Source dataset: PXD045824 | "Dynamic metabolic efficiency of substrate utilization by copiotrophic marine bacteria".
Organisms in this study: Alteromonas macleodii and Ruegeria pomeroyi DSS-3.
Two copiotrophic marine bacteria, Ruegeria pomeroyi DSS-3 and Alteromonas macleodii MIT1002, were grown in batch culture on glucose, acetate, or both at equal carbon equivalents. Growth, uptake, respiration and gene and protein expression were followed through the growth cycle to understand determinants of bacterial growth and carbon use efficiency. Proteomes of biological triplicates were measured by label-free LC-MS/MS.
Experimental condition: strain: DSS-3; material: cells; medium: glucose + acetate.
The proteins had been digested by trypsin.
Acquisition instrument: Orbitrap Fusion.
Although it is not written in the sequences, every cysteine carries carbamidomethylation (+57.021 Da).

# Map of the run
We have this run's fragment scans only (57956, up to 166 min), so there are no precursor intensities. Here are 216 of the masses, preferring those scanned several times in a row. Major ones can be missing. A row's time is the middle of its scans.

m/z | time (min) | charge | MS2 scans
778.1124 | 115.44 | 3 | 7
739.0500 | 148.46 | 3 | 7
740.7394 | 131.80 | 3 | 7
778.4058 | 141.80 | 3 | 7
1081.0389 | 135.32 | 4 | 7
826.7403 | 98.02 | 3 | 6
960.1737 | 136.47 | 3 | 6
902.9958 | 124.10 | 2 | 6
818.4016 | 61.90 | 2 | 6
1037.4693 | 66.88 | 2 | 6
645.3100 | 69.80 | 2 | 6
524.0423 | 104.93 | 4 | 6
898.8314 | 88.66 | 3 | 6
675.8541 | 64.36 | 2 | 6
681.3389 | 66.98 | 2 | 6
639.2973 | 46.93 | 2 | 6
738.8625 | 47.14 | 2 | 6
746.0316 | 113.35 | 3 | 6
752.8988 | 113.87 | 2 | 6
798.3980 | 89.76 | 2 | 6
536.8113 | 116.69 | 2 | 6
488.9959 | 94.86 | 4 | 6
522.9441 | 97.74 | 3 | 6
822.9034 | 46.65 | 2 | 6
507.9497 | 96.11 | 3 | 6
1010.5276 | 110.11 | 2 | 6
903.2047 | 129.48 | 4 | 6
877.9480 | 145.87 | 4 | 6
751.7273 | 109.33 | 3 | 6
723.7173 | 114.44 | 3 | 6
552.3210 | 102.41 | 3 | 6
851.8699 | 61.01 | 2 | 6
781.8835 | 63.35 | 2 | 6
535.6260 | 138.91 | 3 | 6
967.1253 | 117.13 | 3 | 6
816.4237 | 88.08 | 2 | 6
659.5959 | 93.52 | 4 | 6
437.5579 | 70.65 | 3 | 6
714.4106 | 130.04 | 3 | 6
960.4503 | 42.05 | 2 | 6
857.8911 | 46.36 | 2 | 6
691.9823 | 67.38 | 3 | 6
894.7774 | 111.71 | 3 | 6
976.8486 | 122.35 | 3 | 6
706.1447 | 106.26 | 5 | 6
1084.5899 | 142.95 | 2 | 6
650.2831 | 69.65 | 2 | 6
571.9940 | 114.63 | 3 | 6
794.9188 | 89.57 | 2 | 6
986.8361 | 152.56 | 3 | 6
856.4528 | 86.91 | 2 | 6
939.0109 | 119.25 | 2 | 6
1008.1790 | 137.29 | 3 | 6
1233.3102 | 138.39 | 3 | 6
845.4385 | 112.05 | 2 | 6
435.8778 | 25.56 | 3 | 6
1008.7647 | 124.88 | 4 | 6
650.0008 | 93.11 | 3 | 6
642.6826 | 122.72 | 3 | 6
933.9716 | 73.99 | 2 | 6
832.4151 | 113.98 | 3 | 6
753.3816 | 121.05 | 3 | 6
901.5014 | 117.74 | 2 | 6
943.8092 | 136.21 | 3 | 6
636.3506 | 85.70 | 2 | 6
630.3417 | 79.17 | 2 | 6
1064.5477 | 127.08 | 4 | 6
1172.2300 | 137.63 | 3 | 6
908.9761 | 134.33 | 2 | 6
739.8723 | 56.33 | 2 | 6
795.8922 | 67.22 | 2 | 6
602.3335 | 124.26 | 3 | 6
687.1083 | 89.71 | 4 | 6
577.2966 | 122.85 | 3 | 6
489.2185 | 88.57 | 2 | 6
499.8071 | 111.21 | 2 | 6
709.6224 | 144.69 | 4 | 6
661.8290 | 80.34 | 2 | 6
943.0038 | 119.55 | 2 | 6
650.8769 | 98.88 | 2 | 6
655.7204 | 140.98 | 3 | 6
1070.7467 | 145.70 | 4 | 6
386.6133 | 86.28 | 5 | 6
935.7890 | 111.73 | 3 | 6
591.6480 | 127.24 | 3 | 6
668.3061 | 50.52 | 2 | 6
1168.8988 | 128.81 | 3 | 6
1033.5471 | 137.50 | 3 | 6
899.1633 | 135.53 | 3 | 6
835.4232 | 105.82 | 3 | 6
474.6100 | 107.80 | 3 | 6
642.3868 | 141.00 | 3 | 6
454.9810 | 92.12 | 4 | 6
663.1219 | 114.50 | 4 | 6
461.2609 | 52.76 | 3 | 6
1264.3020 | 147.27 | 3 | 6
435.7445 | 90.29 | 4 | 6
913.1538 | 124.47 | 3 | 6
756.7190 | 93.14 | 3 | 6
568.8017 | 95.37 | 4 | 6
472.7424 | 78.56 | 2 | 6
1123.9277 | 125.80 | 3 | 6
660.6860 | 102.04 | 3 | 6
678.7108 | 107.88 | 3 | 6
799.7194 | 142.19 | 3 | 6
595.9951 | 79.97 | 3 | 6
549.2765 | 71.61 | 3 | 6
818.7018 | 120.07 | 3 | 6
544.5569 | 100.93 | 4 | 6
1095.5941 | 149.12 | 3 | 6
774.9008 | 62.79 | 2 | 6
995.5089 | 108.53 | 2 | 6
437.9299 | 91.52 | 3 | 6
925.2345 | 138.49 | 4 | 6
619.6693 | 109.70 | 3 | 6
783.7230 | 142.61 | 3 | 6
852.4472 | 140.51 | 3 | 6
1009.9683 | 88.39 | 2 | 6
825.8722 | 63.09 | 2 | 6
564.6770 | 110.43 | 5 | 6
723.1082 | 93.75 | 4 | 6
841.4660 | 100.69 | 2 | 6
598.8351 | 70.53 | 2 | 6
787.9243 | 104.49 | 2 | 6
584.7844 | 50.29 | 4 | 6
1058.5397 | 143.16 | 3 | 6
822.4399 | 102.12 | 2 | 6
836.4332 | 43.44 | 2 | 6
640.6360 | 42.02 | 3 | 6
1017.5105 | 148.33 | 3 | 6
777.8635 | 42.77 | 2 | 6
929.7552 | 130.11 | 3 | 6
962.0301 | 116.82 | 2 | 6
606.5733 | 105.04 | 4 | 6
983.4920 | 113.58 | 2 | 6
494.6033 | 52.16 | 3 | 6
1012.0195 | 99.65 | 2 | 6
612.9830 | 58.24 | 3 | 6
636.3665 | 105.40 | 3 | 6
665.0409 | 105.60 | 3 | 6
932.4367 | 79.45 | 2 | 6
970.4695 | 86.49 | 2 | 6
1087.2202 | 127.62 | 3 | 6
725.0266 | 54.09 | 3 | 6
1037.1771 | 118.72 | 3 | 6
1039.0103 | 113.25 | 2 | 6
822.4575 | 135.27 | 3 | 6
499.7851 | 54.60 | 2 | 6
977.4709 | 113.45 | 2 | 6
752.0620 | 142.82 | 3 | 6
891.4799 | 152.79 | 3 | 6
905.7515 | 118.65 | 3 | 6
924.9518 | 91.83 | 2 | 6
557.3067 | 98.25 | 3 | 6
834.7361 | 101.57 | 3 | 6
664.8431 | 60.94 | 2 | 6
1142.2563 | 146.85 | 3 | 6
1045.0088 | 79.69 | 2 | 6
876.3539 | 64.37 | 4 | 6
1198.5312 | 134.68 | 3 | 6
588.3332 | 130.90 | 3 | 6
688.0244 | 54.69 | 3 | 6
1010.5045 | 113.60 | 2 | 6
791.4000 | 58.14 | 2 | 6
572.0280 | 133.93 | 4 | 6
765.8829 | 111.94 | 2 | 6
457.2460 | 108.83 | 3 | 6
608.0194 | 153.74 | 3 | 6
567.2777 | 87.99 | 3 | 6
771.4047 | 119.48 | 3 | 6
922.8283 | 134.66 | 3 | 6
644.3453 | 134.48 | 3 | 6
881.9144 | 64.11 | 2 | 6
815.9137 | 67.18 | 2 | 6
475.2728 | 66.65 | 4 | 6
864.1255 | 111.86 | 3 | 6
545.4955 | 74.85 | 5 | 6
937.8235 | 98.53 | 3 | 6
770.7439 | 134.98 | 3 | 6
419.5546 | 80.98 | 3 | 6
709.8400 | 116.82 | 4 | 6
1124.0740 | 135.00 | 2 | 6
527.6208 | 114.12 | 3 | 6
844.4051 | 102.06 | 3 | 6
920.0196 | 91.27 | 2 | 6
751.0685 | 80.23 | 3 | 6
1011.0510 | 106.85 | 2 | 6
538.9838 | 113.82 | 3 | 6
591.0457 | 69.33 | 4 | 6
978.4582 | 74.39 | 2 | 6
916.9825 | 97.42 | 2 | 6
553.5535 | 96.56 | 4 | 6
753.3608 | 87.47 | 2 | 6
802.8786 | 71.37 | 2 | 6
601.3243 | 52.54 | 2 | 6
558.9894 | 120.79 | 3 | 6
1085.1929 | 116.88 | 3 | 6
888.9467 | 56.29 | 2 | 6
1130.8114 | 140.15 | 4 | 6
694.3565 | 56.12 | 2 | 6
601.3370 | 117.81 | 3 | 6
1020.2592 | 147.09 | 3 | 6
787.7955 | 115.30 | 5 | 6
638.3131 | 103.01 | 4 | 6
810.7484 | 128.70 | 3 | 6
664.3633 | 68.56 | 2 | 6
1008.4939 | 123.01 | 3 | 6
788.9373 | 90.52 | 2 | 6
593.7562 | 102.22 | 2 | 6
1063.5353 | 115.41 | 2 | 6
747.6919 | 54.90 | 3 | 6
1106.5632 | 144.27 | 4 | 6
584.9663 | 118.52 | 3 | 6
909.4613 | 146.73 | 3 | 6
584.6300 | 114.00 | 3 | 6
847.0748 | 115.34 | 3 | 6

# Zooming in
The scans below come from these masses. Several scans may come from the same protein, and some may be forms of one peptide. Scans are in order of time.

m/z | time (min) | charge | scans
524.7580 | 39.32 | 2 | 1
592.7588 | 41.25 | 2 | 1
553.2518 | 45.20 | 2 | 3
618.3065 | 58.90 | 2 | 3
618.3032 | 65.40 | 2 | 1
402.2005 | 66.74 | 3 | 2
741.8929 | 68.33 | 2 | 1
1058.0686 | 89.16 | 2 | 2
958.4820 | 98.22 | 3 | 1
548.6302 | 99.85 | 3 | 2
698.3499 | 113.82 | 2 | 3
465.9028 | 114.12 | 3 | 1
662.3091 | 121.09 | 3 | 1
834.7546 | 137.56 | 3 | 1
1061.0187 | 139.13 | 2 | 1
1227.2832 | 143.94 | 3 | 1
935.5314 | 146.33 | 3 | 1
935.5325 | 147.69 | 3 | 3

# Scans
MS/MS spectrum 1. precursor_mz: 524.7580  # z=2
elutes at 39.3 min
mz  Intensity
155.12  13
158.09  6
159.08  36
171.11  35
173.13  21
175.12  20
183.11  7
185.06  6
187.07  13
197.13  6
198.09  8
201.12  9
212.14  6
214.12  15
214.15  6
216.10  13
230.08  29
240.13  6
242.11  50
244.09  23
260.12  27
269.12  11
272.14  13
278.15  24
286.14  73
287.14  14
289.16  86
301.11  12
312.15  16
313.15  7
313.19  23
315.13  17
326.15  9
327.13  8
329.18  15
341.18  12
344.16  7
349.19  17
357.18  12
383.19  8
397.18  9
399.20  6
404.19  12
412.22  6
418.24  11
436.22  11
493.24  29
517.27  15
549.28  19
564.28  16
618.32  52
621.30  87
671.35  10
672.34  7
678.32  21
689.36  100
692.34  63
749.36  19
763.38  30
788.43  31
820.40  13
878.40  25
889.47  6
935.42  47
Call: LGDAAGAGSAMK
Estimated probability: 0.99
Protein: L-threonate dehydrogenase (garR, Q5LQD2)
Ions assigned:
171.11,b2
198.09,int AGS-H2O
216.10,int AGS
244.09,int GDA
278.15,y2
286.14,b3
315.13,int GDAA
329.18,a4
349.19,y3
357.18,b4
436.22,y4
493.24,y5
564.28,y6
621.30,y7
692.34,y8
763.38,y9
878.40,y10
935.42,y11
Looks chimeric with: TGTVATIDNR [z=2] - b2 159.08, y1 175.12, b3 260.12, y2 289.16, y3 404.19, y4 517.27, y5 618.32, y6 689.36, y7 788.43, y8 889.47

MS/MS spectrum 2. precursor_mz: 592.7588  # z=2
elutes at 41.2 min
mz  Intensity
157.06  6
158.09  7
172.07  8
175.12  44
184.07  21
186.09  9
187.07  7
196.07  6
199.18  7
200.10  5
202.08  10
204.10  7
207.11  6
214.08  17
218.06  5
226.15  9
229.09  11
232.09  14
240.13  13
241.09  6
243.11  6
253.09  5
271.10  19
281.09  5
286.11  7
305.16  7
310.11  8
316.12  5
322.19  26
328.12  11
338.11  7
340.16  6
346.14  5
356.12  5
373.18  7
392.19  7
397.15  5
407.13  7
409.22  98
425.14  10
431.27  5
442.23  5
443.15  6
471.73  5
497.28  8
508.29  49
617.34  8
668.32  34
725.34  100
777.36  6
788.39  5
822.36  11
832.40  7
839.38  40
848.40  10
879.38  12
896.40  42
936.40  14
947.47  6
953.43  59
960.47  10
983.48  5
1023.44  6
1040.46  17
Call: SGSGGNGCVSFR
Estimated probability: 0.99
Protein: GTPase Obg (obg, Q5LRY4)
Ions assigned:
158.09,y1-NH3
172.07,int GN
175.12,y1
184.07,int GSG-H2O
202.08,int GSG
204.10,a3
214.08,b3-H2O
218.06,int GC
229.09,int GGN
232.09,b3
271.10,b4-H2O
286.11,int GGNG
305.16,y2-NH3
316.12,int SGGN
322.19,y2
328.12,b5-H2O
346.14,b5
392.19,y3-NH3
409.22,y3
443.15,b6-NH3
508.29,y4
668.32,y5
725.34,y6
822.36,y7-NH3
839.38,y7
879.38,y8-NH3
896.40,y8
936.40,y9-NH3
953.43,y9
1040.46,y10
Looks chimeric with: EKPSEGVVVACGEGARK [z=3] - y4 431.27, b4 442.23, y6 617.34, y7 777.36, y8 848.40, y9 947.47

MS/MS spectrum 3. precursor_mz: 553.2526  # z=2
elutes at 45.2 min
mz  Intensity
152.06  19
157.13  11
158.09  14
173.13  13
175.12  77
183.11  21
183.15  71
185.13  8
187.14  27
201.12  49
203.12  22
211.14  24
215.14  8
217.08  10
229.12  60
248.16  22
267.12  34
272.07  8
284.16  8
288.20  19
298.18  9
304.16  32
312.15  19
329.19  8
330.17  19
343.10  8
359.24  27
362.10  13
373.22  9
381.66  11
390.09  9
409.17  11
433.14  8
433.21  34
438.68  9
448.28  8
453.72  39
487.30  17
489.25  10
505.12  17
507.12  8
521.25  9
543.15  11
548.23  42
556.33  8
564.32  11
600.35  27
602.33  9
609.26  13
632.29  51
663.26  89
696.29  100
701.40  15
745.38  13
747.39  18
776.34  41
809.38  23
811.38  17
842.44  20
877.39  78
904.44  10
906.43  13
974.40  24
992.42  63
Call: IDTLDDEER
Estimated probability: 0.99
Protein: GTPase Obg (obg, Q5LRY4)
Ions assigned:
158.09,y1-NH3
175.12,y1
187.14,int TL-CO
201.12,a2
215.14,int TL
217.08,int DT
229.12,b2
304.16,y2
312.15,b3-H2O
330.17,b3
433.21,y3
548.23,y4
663.26,y5
776.34,y6
877.39,y7
974.40,y8-H2O
992.42,y8
Looks chimeric with: LSPISSEM(+15.99)AR [z=2] - b3 298.18, y5 609.26, y6 696.29, y7 809.38, y8 906.43

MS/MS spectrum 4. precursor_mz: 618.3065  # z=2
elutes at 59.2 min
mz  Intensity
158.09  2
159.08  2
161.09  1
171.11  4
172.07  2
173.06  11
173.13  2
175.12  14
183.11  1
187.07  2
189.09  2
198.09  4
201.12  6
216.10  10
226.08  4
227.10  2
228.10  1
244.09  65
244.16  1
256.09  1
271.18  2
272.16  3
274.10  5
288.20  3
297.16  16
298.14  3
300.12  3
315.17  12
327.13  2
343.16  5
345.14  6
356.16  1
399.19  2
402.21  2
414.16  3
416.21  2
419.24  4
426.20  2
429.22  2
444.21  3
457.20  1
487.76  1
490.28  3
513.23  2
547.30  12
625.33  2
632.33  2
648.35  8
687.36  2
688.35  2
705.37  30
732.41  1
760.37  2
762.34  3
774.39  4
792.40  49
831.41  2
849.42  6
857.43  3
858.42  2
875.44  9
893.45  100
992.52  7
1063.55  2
Call: EGGSAAAFAEVAR
Estimated probability: 0.30
Other candidates: anything else (prob. 0.70)
Protein: L-threonate dehydrogenase (garR, Q5LQD2), if the peptide is right
Ions assigned:
158.09,y1-NH3
159.08,a2
175.12,y1
187.07,b2
216.10,a3
226.08,b3-H2O
244.09,b3
487.76,y10-H2O++
762.34,b9
992.52,y10

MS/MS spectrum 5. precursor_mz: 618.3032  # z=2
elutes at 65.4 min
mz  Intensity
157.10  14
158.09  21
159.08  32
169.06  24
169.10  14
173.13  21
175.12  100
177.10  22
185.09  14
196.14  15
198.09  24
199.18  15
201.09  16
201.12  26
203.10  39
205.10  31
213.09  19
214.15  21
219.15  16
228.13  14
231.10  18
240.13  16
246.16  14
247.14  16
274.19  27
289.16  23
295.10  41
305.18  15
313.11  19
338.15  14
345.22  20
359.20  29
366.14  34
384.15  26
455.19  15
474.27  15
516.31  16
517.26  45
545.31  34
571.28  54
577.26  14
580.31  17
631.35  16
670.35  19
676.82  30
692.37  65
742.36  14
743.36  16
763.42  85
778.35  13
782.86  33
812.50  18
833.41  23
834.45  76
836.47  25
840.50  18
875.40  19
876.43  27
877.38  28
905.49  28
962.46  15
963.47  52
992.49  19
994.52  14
Call: EGGSAAAFAEVAR
Estimated probability: 0.99
Protein: L-threonate dehydrogenase (garR, Q5LQD2)
Ions assigned:
158.09,y1-NH3
159.08,a2
169.06,b2-H2O
175.12,y1
246.16,y2
313.11,b4-H2O
345.22,y3
384.15,b5-H2O
455.19,b6-H2O
474.27,y4
545.31,y5
692.37,y6
763.42,y7
834.45,y8
905.49,y9

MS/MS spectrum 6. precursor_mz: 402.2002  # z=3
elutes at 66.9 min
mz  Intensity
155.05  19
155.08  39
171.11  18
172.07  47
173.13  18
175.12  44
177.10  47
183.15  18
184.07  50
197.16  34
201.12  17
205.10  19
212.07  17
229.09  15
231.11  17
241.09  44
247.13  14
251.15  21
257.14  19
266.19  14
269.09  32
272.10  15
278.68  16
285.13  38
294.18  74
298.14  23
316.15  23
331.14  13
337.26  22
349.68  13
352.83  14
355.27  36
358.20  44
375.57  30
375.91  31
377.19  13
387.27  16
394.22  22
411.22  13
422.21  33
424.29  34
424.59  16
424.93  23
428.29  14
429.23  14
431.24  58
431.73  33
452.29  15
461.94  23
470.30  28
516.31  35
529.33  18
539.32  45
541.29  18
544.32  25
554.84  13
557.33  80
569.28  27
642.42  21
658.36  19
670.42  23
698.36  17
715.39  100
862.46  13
Call: GGNGGFGNLHFK
Estimated probability: 0.99
Protein: GTPase Obg (obg, Q5LRY4)
Ions assigned:
212.07,b3-NH3
229.09,b3
269.09,b4-NH3
294.18,y2
349.68,y6-NH3++
358.20,y6++
422.21,int GNLH
431.24,y3
431.73,y7++
544.32,y4
658.36,y5
698.36,y6-NH3
715.39,y6
862.46,y7

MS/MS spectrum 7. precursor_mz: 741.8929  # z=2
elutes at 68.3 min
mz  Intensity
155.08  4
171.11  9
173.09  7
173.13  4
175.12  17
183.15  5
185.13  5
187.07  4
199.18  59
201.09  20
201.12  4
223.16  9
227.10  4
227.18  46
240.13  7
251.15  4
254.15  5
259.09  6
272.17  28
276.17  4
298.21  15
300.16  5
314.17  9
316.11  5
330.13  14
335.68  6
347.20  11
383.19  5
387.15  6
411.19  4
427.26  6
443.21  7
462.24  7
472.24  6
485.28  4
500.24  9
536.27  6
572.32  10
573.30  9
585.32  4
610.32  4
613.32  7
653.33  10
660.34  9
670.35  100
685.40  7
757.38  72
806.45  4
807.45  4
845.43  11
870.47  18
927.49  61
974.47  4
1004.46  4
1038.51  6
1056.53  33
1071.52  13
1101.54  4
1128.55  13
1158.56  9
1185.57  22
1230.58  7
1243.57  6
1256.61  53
Call: IIAEEGLSPPEATR
Estimated probability: 0.99
Protein: Efflux pump membrane transporter (SPO1397, Q5LTL7)
Ions assigned:
155.08,int AT-H2O
173.09,int AT
173.13,int LS-CO
175.12,y1
185.13,int IA
187.07,int EG
199.18,a2
201.09,int AE
201.12,int LS
227.10,int PE
227.18,b2
259.09,int EE
276.17,y2
298.21,b3
300.16,int EGL
314.17,int IAE
316.11,int EEG
330.13,int AEE
347.20,y3
387.15,int AEEG
411.19,int SPPE
427.26,b4
443.21,int IAEE
573.30,y5
585.32,a6
613.32,b6
653.33,y6-NH3
670.35,y6
757.38,y7
870.47,y8
927.49,y9
1038.51,y10-H2O
1056.53,y10
1185.57,y11
1256.61,y12
Looks chimeric with: IGADGPECLSNVPR [z=2] - b2 171.11, y2 272.17, y4 485.28, y5 572.32, y6 685.40, y7 845.43, y8 974.47, y9 1071.52, y10 1128.55, y11 1243.57

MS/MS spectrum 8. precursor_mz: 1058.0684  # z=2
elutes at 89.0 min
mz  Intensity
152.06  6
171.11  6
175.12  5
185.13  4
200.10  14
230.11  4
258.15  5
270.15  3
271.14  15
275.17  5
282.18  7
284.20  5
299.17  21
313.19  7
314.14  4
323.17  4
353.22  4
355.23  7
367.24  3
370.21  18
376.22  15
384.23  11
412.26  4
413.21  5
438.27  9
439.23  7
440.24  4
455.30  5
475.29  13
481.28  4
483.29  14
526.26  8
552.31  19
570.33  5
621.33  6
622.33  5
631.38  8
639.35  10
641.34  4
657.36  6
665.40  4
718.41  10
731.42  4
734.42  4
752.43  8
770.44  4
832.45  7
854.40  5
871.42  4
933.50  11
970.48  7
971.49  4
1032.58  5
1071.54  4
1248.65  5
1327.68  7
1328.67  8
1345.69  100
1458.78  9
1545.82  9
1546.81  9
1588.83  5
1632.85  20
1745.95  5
Call: VAQALSSLPSEVTNSGVVTQK
Estimated probability: 0.99
Protein: Efflux pump membrane transporter (SPO1397, Q5LTL7)
Ions assigned:
171.11,b2
185.13,int AL
200.10,int AQ
230.11,int TQ
258.15,y2-NH3
271.14,int AQA
275.17,y2
299.17,b3
313.19,int QAL
314.14,int PSE
370.21,b4
376.22,y3
384.23,int AQAL
413.21,int PSEV
455.30,a5
475.29,y4
483.29,b5
552.31,b6-H2O
570.33,b6
631.38,y6
639.35,b7-H2O
657.36,b7
718.41,y7
752.43,b8-H2O
770.44,b8
832.45,y8
933.50,y9
1032.58,y10
1248.65,y12
1327.68,y13-H2O
1328.67,y13-NH3
1345.69,y13
1458.78,y14
1545.82,y15
1632.85,y16
1745.95,y17

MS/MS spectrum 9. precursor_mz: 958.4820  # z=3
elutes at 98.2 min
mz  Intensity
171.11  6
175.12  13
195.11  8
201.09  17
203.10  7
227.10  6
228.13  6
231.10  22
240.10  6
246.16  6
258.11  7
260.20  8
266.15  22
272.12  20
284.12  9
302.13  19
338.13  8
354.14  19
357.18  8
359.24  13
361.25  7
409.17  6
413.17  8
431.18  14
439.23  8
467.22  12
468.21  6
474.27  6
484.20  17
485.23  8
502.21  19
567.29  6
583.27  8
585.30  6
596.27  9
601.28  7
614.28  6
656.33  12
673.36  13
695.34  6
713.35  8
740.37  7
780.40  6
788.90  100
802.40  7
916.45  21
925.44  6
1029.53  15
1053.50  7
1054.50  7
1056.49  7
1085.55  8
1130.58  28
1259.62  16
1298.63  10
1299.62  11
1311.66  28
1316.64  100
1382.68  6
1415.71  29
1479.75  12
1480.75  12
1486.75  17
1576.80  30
Call: EQNLEVSAGQIGAPPAPEGQTFQYTIK
Estimated probability: 0.90
Protein: Efflux pump membrane transporter (SPO1397, Q5LTL7)
Ions assigned:
240.10,b2-H2O
258.11,b2
260.20,y2
266.15,int APP
284.12,int PEG
354.14,b3-H2O
357.18,int NLE
361.25,y3
467.22,b4-H2O
468.21,b4-NH3
485.23,b4
596.27,b5-H2O
614.28,b5
656.33,y11++
695.34,b6-H2O
713.35,b6
740.37,y13++
780.40,y14-NH3++
788.90,y14++
1056.49,b10
1085.55,y9
1130.58,y22++
1311.66,y11
1382.68,y12
1479.75,y13
1480.75,y13 13C
1576.80,y14
Looks chimeric with: TEAEAVGETLNEAQDLAR [z=2] - y1 175.12, b2 231.10, y2 246.16, b3 302.13, y3 359.24, b4 431.18, b5 502.21, b6 601.28, y6 673.36, y7 802.40, y8 916.45, y9 1029.53, y11 1259.62, y12 1316.64, y13 1415.71, y14 1486.75

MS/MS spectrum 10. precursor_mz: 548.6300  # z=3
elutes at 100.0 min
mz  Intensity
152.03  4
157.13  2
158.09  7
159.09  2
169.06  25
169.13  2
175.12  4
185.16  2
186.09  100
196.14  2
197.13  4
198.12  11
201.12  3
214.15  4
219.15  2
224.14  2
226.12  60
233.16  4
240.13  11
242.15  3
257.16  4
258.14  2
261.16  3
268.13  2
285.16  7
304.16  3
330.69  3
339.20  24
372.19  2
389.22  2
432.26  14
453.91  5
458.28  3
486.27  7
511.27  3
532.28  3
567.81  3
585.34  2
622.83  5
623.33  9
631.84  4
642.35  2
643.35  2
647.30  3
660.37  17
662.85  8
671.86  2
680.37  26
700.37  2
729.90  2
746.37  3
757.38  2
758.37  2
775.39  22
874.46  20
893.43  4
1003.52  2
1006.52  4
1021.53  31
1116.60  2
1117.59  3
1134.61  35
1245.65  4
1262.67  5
Call: ANVPQLFVDLDREK
Estimated probability: 0.99
Protein: Efflux pump membrane transporter (SPO1397, Q5LTL7)
Ions assigned:
158.09,a2
169.06,b2-NH3
169.13,int VP-CO
186.09,b2
197.13,int VP
198.12,int PQ-CO
214.15,int QL-CO
226.12,int PQ
233.16,int LF-CO
242.15,int QL
257.16,a3
258.14,y2-H2O
261.16,int LF
268.13,b3-NH3
285.16,b3
330.69,y5++
339.20,int PQL
389.22,int QLF
432.26,y3
453.91,y11+++
486.27,int PQLF
511.27,y8++
567.81,y9++
585.34,int PQLFV
622.83,y10-H2O++
623.33,y10-NH3++
631.84,y10++
642.35,y5-H2O
660.37,y5
671.86,y11-NH3++
680.37,y11++
700.37,int PQLFVD
729.90,y12++
757.38,y6-H2O
758.37,y6-NH3
775.39,y6
874.46,y7
1003.52,y8-H2O
1021.53,y8
1116.60,y9-H2O
1117.59,y9-NH3
1134.61,y9
1245.65,y10-NH3
1262.67,y10

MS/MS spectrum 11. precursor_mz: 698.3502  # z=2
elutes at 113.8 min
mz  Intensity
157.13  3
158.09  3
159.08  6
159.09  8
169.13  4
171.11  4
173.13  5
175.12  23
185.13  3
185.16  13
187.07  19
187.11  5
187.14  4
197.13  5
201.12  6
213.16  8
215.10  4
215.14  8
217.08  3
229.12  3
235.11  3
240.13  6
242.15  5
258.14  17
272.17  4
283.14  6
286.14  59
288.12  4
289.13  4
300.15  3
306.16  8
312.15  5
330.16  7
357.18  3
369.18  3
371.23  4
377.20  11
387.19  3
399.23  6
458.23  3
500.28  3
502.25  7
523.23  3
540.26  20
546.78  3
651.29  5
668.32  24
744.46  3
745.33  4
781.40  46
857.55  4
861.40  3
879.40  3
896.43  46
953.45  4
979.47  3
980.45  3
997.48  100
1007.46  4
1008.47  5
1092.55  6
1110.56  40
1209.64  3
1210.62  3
Call: ADVLTDLQYAMR
Estimated probability: 0.99
Protein: Efflux pump membrane transporter (SPO1397, Q5LTL7)
Ions assigned:
158.09,y1-NH3
159.08,a2
175.12,y1
185.16,int VL-CO
187.07,b2
187.11,int DV-CO
187.14,int LT-CO
197.13,int LT-H2O
201.12,int DL-CO
213.16,int VL
215.10,int DV
215.14,int LT
217.08,int TD
229.12,int DL
235.11,int YA
242.15,int LQ
258.14,a3
286.14,b3
289.13,y2-NH3
306.16,y2
312.15,int LTD-H2O
330.16,int LTD
357.18,int DLQ
371.23,a4
377.20,y3
399.23,b4
458.23,int TDLQ
500.28,b5
523.23,y4-NH3
540.26,y4
546.78,y9-H2O++
651.29,y5-NH3
668.32,y5
781.40,y6
879.40,y7-NH3
896.43,y7
979.47,y8-H2O
980.45,y8-NH3
997.48,y8
1092.55,y9-H2O
1110.56,y9

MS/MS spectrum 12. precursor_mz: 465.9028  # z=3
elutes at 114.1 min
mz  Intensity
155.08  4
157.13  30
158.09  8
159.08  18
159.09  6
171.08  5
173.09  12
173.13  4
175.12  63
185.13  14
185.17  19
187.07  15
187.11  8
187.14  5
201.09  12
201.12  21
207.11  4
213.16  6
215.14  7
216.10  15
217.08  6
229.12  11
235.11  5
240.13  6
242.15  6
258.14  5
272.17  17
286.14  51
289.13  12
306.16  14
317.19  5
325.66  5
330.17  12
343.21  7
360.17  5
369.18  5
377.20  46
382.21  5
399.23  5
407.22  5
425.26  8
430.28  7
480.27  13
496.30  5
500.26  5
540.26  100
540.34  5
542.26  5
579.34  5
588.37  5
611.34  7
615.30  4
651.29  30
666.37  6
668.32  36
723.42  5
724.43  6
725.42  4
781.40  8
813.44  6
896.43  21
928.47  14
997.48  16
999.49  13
Same neutral mass as scan 11, in a different charge state and at about the same time. The peaks in common include scan 11's y1, y2, y3, y4, y5, y6, y7 and y8.
Call: ADVLTDLQYAMR
Estimated probability: 0.99
Protein: Efflux pump membrane transporter (SPO1397, Q5LTL7)
Ions assigned:
158.09,y1-NH3
159.08,a2
175.12,y1
185.17,int VL-CO
187.07,b2
187.14,int LT-CO
201.12,int DL-CO
207.11,int YA-CO
213.16,int VL
215.14,int LT
217.08,int TD
229.12,int DL
235.11,int YA
242.15,int LQ
258.14,a3
286.14,b3
289.13,y2-NH3
306.16,y2
330.17,int LTD
360.17,y3-NH3
377.20,y3
399.23,b4
500.26,b5
540.26,y4
615.30,b6
651.29,y5-NH3
668.32,y5
781.40,y6
896.43,y7
997.48,y8

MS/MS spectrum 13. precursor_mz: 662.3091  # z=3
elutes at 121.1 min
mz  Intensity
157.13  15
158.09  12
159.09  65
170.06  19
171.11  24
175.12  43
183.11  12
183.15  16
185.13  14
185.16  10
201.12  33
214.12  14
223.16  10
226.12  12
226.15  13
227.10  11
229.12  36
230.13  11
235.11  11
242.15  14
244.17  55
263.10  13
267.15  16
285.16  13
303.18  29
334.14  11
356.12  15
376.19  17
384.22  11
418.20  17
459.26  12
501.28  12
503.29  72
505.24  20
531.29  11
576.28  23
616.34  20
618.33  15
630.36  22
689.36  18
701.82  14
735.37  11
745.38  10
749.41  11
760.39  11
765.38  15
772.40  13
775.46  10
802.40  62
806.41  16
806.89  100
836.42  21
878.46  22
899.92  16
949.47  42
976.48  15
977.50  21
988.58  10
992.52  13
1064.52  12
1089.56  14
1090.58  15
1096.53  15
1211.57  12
Call: not identified

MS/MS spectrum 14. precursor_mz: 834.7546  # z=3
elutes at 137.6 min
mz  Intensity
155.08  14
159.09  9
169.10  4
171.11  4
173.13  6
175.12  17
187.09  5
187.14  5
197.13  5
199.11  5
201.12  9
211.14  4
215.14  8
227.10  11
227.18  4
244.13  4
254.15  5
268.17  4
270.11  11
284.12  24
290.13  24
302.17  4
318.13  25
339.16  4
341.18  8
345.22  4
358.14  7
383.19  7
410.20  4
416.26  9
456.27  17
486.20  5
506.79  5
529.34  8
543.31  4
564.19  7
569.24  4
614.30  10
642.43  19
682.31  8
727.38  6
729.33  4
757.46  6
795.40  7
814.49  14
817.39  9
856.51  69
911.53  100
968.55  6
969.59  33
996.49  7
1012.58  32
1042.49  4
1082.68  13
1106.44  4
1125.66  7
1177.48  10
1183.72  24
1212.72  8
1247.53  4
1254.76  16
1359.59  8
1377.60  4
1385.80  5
Call: MWMDPDKMAALSITPGDLIAAVR
Estimated probability: 0.99
Protein: Efflux pump membrane transporter (SPO1397, Q5LTL7)
Ions assigned:
159.09,Imm-W
171.11,int AV
173.13,int LS-CO
175.12,y1
187.14,int IT-CO
197.13,int IT-H2O
199.11,int TP
201.12,int LS
215.14,int IT
227.18,int LI
244.13,int DK
270.11,int PGD
290.13,a2
302.17,int SIT
318.13,b2
341.18,int PDK
345.22,y3
383.19,int PGDL
416.26,y4
456.27,y9++
506.79,y10++
529.34,y5
564.19,b4
614.30,int PDKMAA
642.43,y6
757.46,y7
814.49,y8
911.53,y9
1012.58,y10
1106.44,b9
1125.66,y11
1177.48,b10
1359.59,b12-H2O
1377.60,b12
Looks chimeric with: GPEMATLLPLMQVIR [z=2] - b2 155.08, b3 284.12, b5 486.20, y7 856.51, y8 969.59, y9 1082.68, y10 1183.72, y11 1254.76, y12 1385.80

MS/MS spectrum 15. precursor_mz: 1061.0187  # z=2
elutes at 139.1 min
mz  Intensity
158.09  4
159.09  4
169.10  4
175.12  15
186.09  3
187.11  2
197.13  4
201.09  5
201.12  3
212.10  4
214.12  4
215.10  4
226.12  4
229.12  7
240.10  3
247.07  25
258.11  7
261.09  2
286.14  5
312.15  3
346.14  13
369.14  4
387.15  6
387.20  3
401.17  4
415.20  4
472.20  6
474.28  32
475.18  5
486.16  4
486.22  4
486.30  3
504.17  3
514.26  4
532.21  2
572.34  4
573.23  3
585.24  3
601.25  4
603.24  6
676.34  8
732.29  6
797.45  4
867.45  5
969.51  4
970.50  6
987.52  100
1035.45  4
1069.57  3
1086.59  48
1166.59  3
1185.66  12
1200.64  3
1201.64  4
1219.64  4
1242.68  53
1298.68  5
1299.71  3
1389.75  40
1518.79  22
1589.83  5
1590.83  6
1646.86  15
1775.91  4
Call: MDVEGAEFGVVPTLSDWLR
Estimated probability: 0.99
Protein: Methyltransferase, FkbM family (SPO2341, Q5LQZ1)
Ions assigned:
158.09,y1-NH3
159.09,Imm-W
175.12,y1
187.11,int DV-CO
197.13,int VP
201.09,int AE
201.12,int LS
215.10,int DV
229.12,int VE
240.10,int EGA-H2O
247.07,b2
258.11,int EGA
286.14,int VEG
346.14,b3
387.15,int EGAE
401.17,int DVEG
415.20,int DWL
474.28,y3
475.18,b4
532.21,b5
585.24,b6-H2O
603.24,b6
676.34,y5
732.29,b7
969.51,y8-H2O
970.50,y8-NH3
987.52,y8
1035.45,b10
1069.57,y9-NH3
1086.59,y9
1185.66,y10
1242.68,y11
1389.75,y12
1518.79,y13
1589.83,y14
1590.83,y14 13C
1646.86,y15
1775.91,y16

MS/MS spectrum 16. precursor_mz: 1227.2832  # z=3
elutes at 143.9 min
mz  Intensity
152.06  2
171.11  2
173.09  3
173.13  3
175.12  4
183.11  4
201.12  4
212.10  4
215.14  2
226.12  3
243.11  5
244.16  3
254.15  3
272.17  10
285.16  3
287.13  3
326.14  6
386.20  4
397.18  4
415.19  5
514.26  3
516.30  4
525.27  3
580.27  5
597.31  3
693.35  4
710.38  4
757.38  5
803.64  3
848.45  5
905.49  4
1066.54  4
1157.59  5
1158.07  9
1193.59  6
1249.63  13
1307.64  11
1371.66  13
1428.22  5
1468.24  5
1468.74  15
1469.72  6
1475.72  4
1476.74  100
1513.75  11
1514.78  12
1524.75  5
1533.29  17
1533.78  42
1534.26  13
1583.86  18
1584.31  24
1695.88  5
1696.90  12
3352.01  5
Call: VTANQTLPLEDIAEMQALIDEELNTGVSANARPR
Estimated probability: 0.90
Protein: Asp/Glu/Hydantoin racemase family protein (SPO3241, Q5LNG4)
Ions assigned:
173.09,int TA
173.13,a2
175.12,y1
183.11,b2-H2O
201.12,b2
215.14,int TL
243.11,int NQ
244.16,a3
254.15,b3-H2O
272.17,y2
287.13,int TAN
386.20,b4
415.19,int TANQ
514.26,b5
597.31,b6-H2O
710.38,b7-H2O
757.38,y14++
1157.59,y21++
1249.63,y23++
1371.66,y25++
1428.22,y26++
1468.24,y27-NH3++
1468.74,y27-NH3++ 13C
1476.74,y27++
1513.75,y14
1524.75,y28-NH3++
1533.29,y28++
1533.78,y28++ 13C
1695.88,y31-H2O++

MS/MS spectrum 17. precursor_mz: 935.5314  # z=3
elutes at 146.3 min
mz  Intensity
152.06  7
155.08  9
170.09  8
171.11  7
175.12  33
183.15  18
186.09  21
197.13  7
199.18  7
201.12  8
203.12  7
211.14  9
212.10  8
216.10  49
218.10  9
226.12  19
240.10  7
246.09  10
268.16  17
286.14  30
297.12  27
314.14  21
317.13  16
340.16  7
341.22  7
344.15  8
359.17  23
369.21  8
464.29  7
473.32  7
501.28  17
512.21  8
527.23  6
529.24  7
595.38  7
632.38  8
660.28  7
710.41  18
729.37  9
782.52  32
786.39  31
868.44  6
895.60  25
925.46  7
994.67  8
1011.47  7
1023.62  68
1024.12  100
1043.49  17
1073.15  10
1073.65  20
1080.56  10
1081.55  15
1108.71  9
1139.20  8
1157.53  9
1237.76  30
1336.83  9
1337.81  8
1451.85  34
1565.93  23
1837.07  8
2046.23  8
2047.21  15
Call: SQQGQMVPLGTLIDVENVLGPVLLKR
Estimated probability: 0.99
Protein: Efflux pump membrane transporter (SPO1397, Q5LTL7)
Ions assigned:
175.12,y1
216.10,b2
268.16,int PLG
314.14,int QQG
317.13,int GQM
344.15,b3
359.17,int QMV
369.21,int PLGT
512.21,b5-NH3
529.24,b5
595.38,int PLGTLI
660.28,b6
782.52,y7
895.60,y8
994.67,y9
1023.62,y19++
1024.12,y19++ 13C
1073.15,y20++
1073.65,y20++ 13C
1108.71,y10
1237.76,y11
1336.83,y12
1451.85,y13
2046.23,y19

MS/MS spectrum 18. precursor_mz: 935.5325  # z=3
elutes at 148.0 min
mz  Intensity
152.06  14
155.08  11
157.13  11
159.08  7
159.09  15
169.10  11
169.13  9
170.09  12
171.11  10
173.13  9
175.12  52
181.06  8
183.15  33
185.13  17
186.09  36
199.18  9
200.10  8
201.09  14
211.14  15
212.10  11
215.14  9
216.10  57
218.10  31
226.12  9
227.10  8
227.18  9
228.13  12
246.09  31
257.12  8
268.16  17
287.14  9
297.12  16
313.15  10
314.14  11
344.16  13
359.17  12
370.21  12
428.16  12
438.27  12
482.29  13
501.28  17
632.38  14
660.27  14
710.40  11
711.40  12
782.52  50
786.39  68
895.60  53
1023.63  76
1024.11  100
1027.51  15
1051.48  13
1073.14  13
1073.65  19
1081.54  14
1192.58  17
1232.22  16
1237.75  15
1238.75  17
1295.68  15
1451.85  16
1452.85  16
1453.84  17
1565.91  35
Same precursor as scan 17, but 2 min later. The peaks in common include scan 17's b6, y1, y7, y8, y11, y13, y19++ and y20++.
Call: SQQGQMVPLGTLIDVENVLGPVLLKR
Estimated probability: 0.90
Protein: Efflux pump membrane transporter (SPO1397, Q5LTL7)
Ions assigned:
175.12,y1
216.10,b2
268.16,int PLG
314.14,int QQG
344.16,b3
359.17,int QMV
482.29,int PLGTL
660.27,b6
782.52,y7
895.60,y8
1023.63,y19++
1073.14,y20++
1073.65,y20++ 13C
1237.75,y11
1238.75,y11 13C
1451.85,y13
1452.85,y13 13C
1453.84,y13 13C2

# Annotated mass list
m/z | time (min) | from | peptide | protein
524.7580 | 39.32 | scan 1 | LGDAAGAGSAMK | garR
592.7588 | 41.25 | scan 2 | SGSGGNGCVSFR | obg
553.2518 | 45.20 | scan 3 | IDTLDDEER | obg
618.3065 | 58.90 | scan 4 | EGGSAAAFAEVAR (only a guess) | garR, if the peptide is right
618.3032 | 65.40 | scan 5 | EGGSAAAFAEVAR | garR
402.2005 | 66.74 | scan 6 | GGNGGFGNLHFK | obg
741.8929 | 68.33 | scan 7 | IIAEEGLSPPEATR | Efflux pump membrane transporter (Q5LTL7)
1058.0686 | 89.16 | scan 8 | VAQALSSLPSEVTNSGVVTQK | Efflux pump membrane transporter (Q5LTL7)
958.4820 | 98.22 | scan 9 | EQNLEVSAGQIGAPPAPEGQTFQYTIK | Efflux pump membrane transporter (Q5LTL7)
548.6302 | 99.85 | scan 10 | ANVPQLFVDLDREK | Efflux pump membrane transporter (Q5LTL7)
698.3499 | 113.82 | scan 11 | ADVLTDLQYAMR | Efflux pump membrane transporter (Q5LTL7)
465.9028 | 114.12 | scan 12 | ADVLTDLQYAMR | Efflux pump membrane transporter (Q5LTL7)
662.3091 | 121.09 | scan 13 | unassigned | -
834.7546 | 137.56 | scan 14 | MWMDPDKMAALSITPGDLIAAVR | Efflux pump membrane transporter (Q5LTL7)
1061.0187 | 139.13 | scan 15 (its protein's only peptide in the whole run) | MDVEGAEFGVVPTLSDWLR | Methyltransferase, FkbM family (Q5LQZ1) (rests on one peptide)
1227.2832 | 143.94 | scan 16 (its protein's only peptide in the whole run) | VTANQTLPLEDIAEMQALIDEELNTGVSANARPR | Asp/Glu/Hydantoin racemase family protein (Q5LNG4) (rests on one peptide)
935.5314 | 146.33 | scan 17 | SQQGQMVPLGTLIDVENVLGPVLLKR | Efflux pump membrane transporter (Q5LTL7)
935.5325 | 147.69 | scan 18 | SQQGQMVPLGTLIDVENVLGPVLLKR | Efflux pump membrane transporter (Q5LTL7)

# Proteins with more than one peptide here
- Scans 1 and 5: 2 peptides of L-threonate dehydrogenase (garR, Q5LQD2). These scans cover residues 44-56 and 161-172 of its 299 residues. Scan 4 may belong here too.
- Scans 2, 3 and 6: 3 peptides of GTPase Obg (obg, Q5LRY4). These scans cover residues 13-24, 120-131 and 281-289 of its 344 residues.
- Scans 7, 8, 9, 10, 11, 12, 14, 17 and 18: 7 peptides of Efflux pump membrane transporter (SPO1397, Q5LTL7). These scans cover residues 112-132, 176-237, 421-434, 717-730 and 788-813 of its 1042 residues.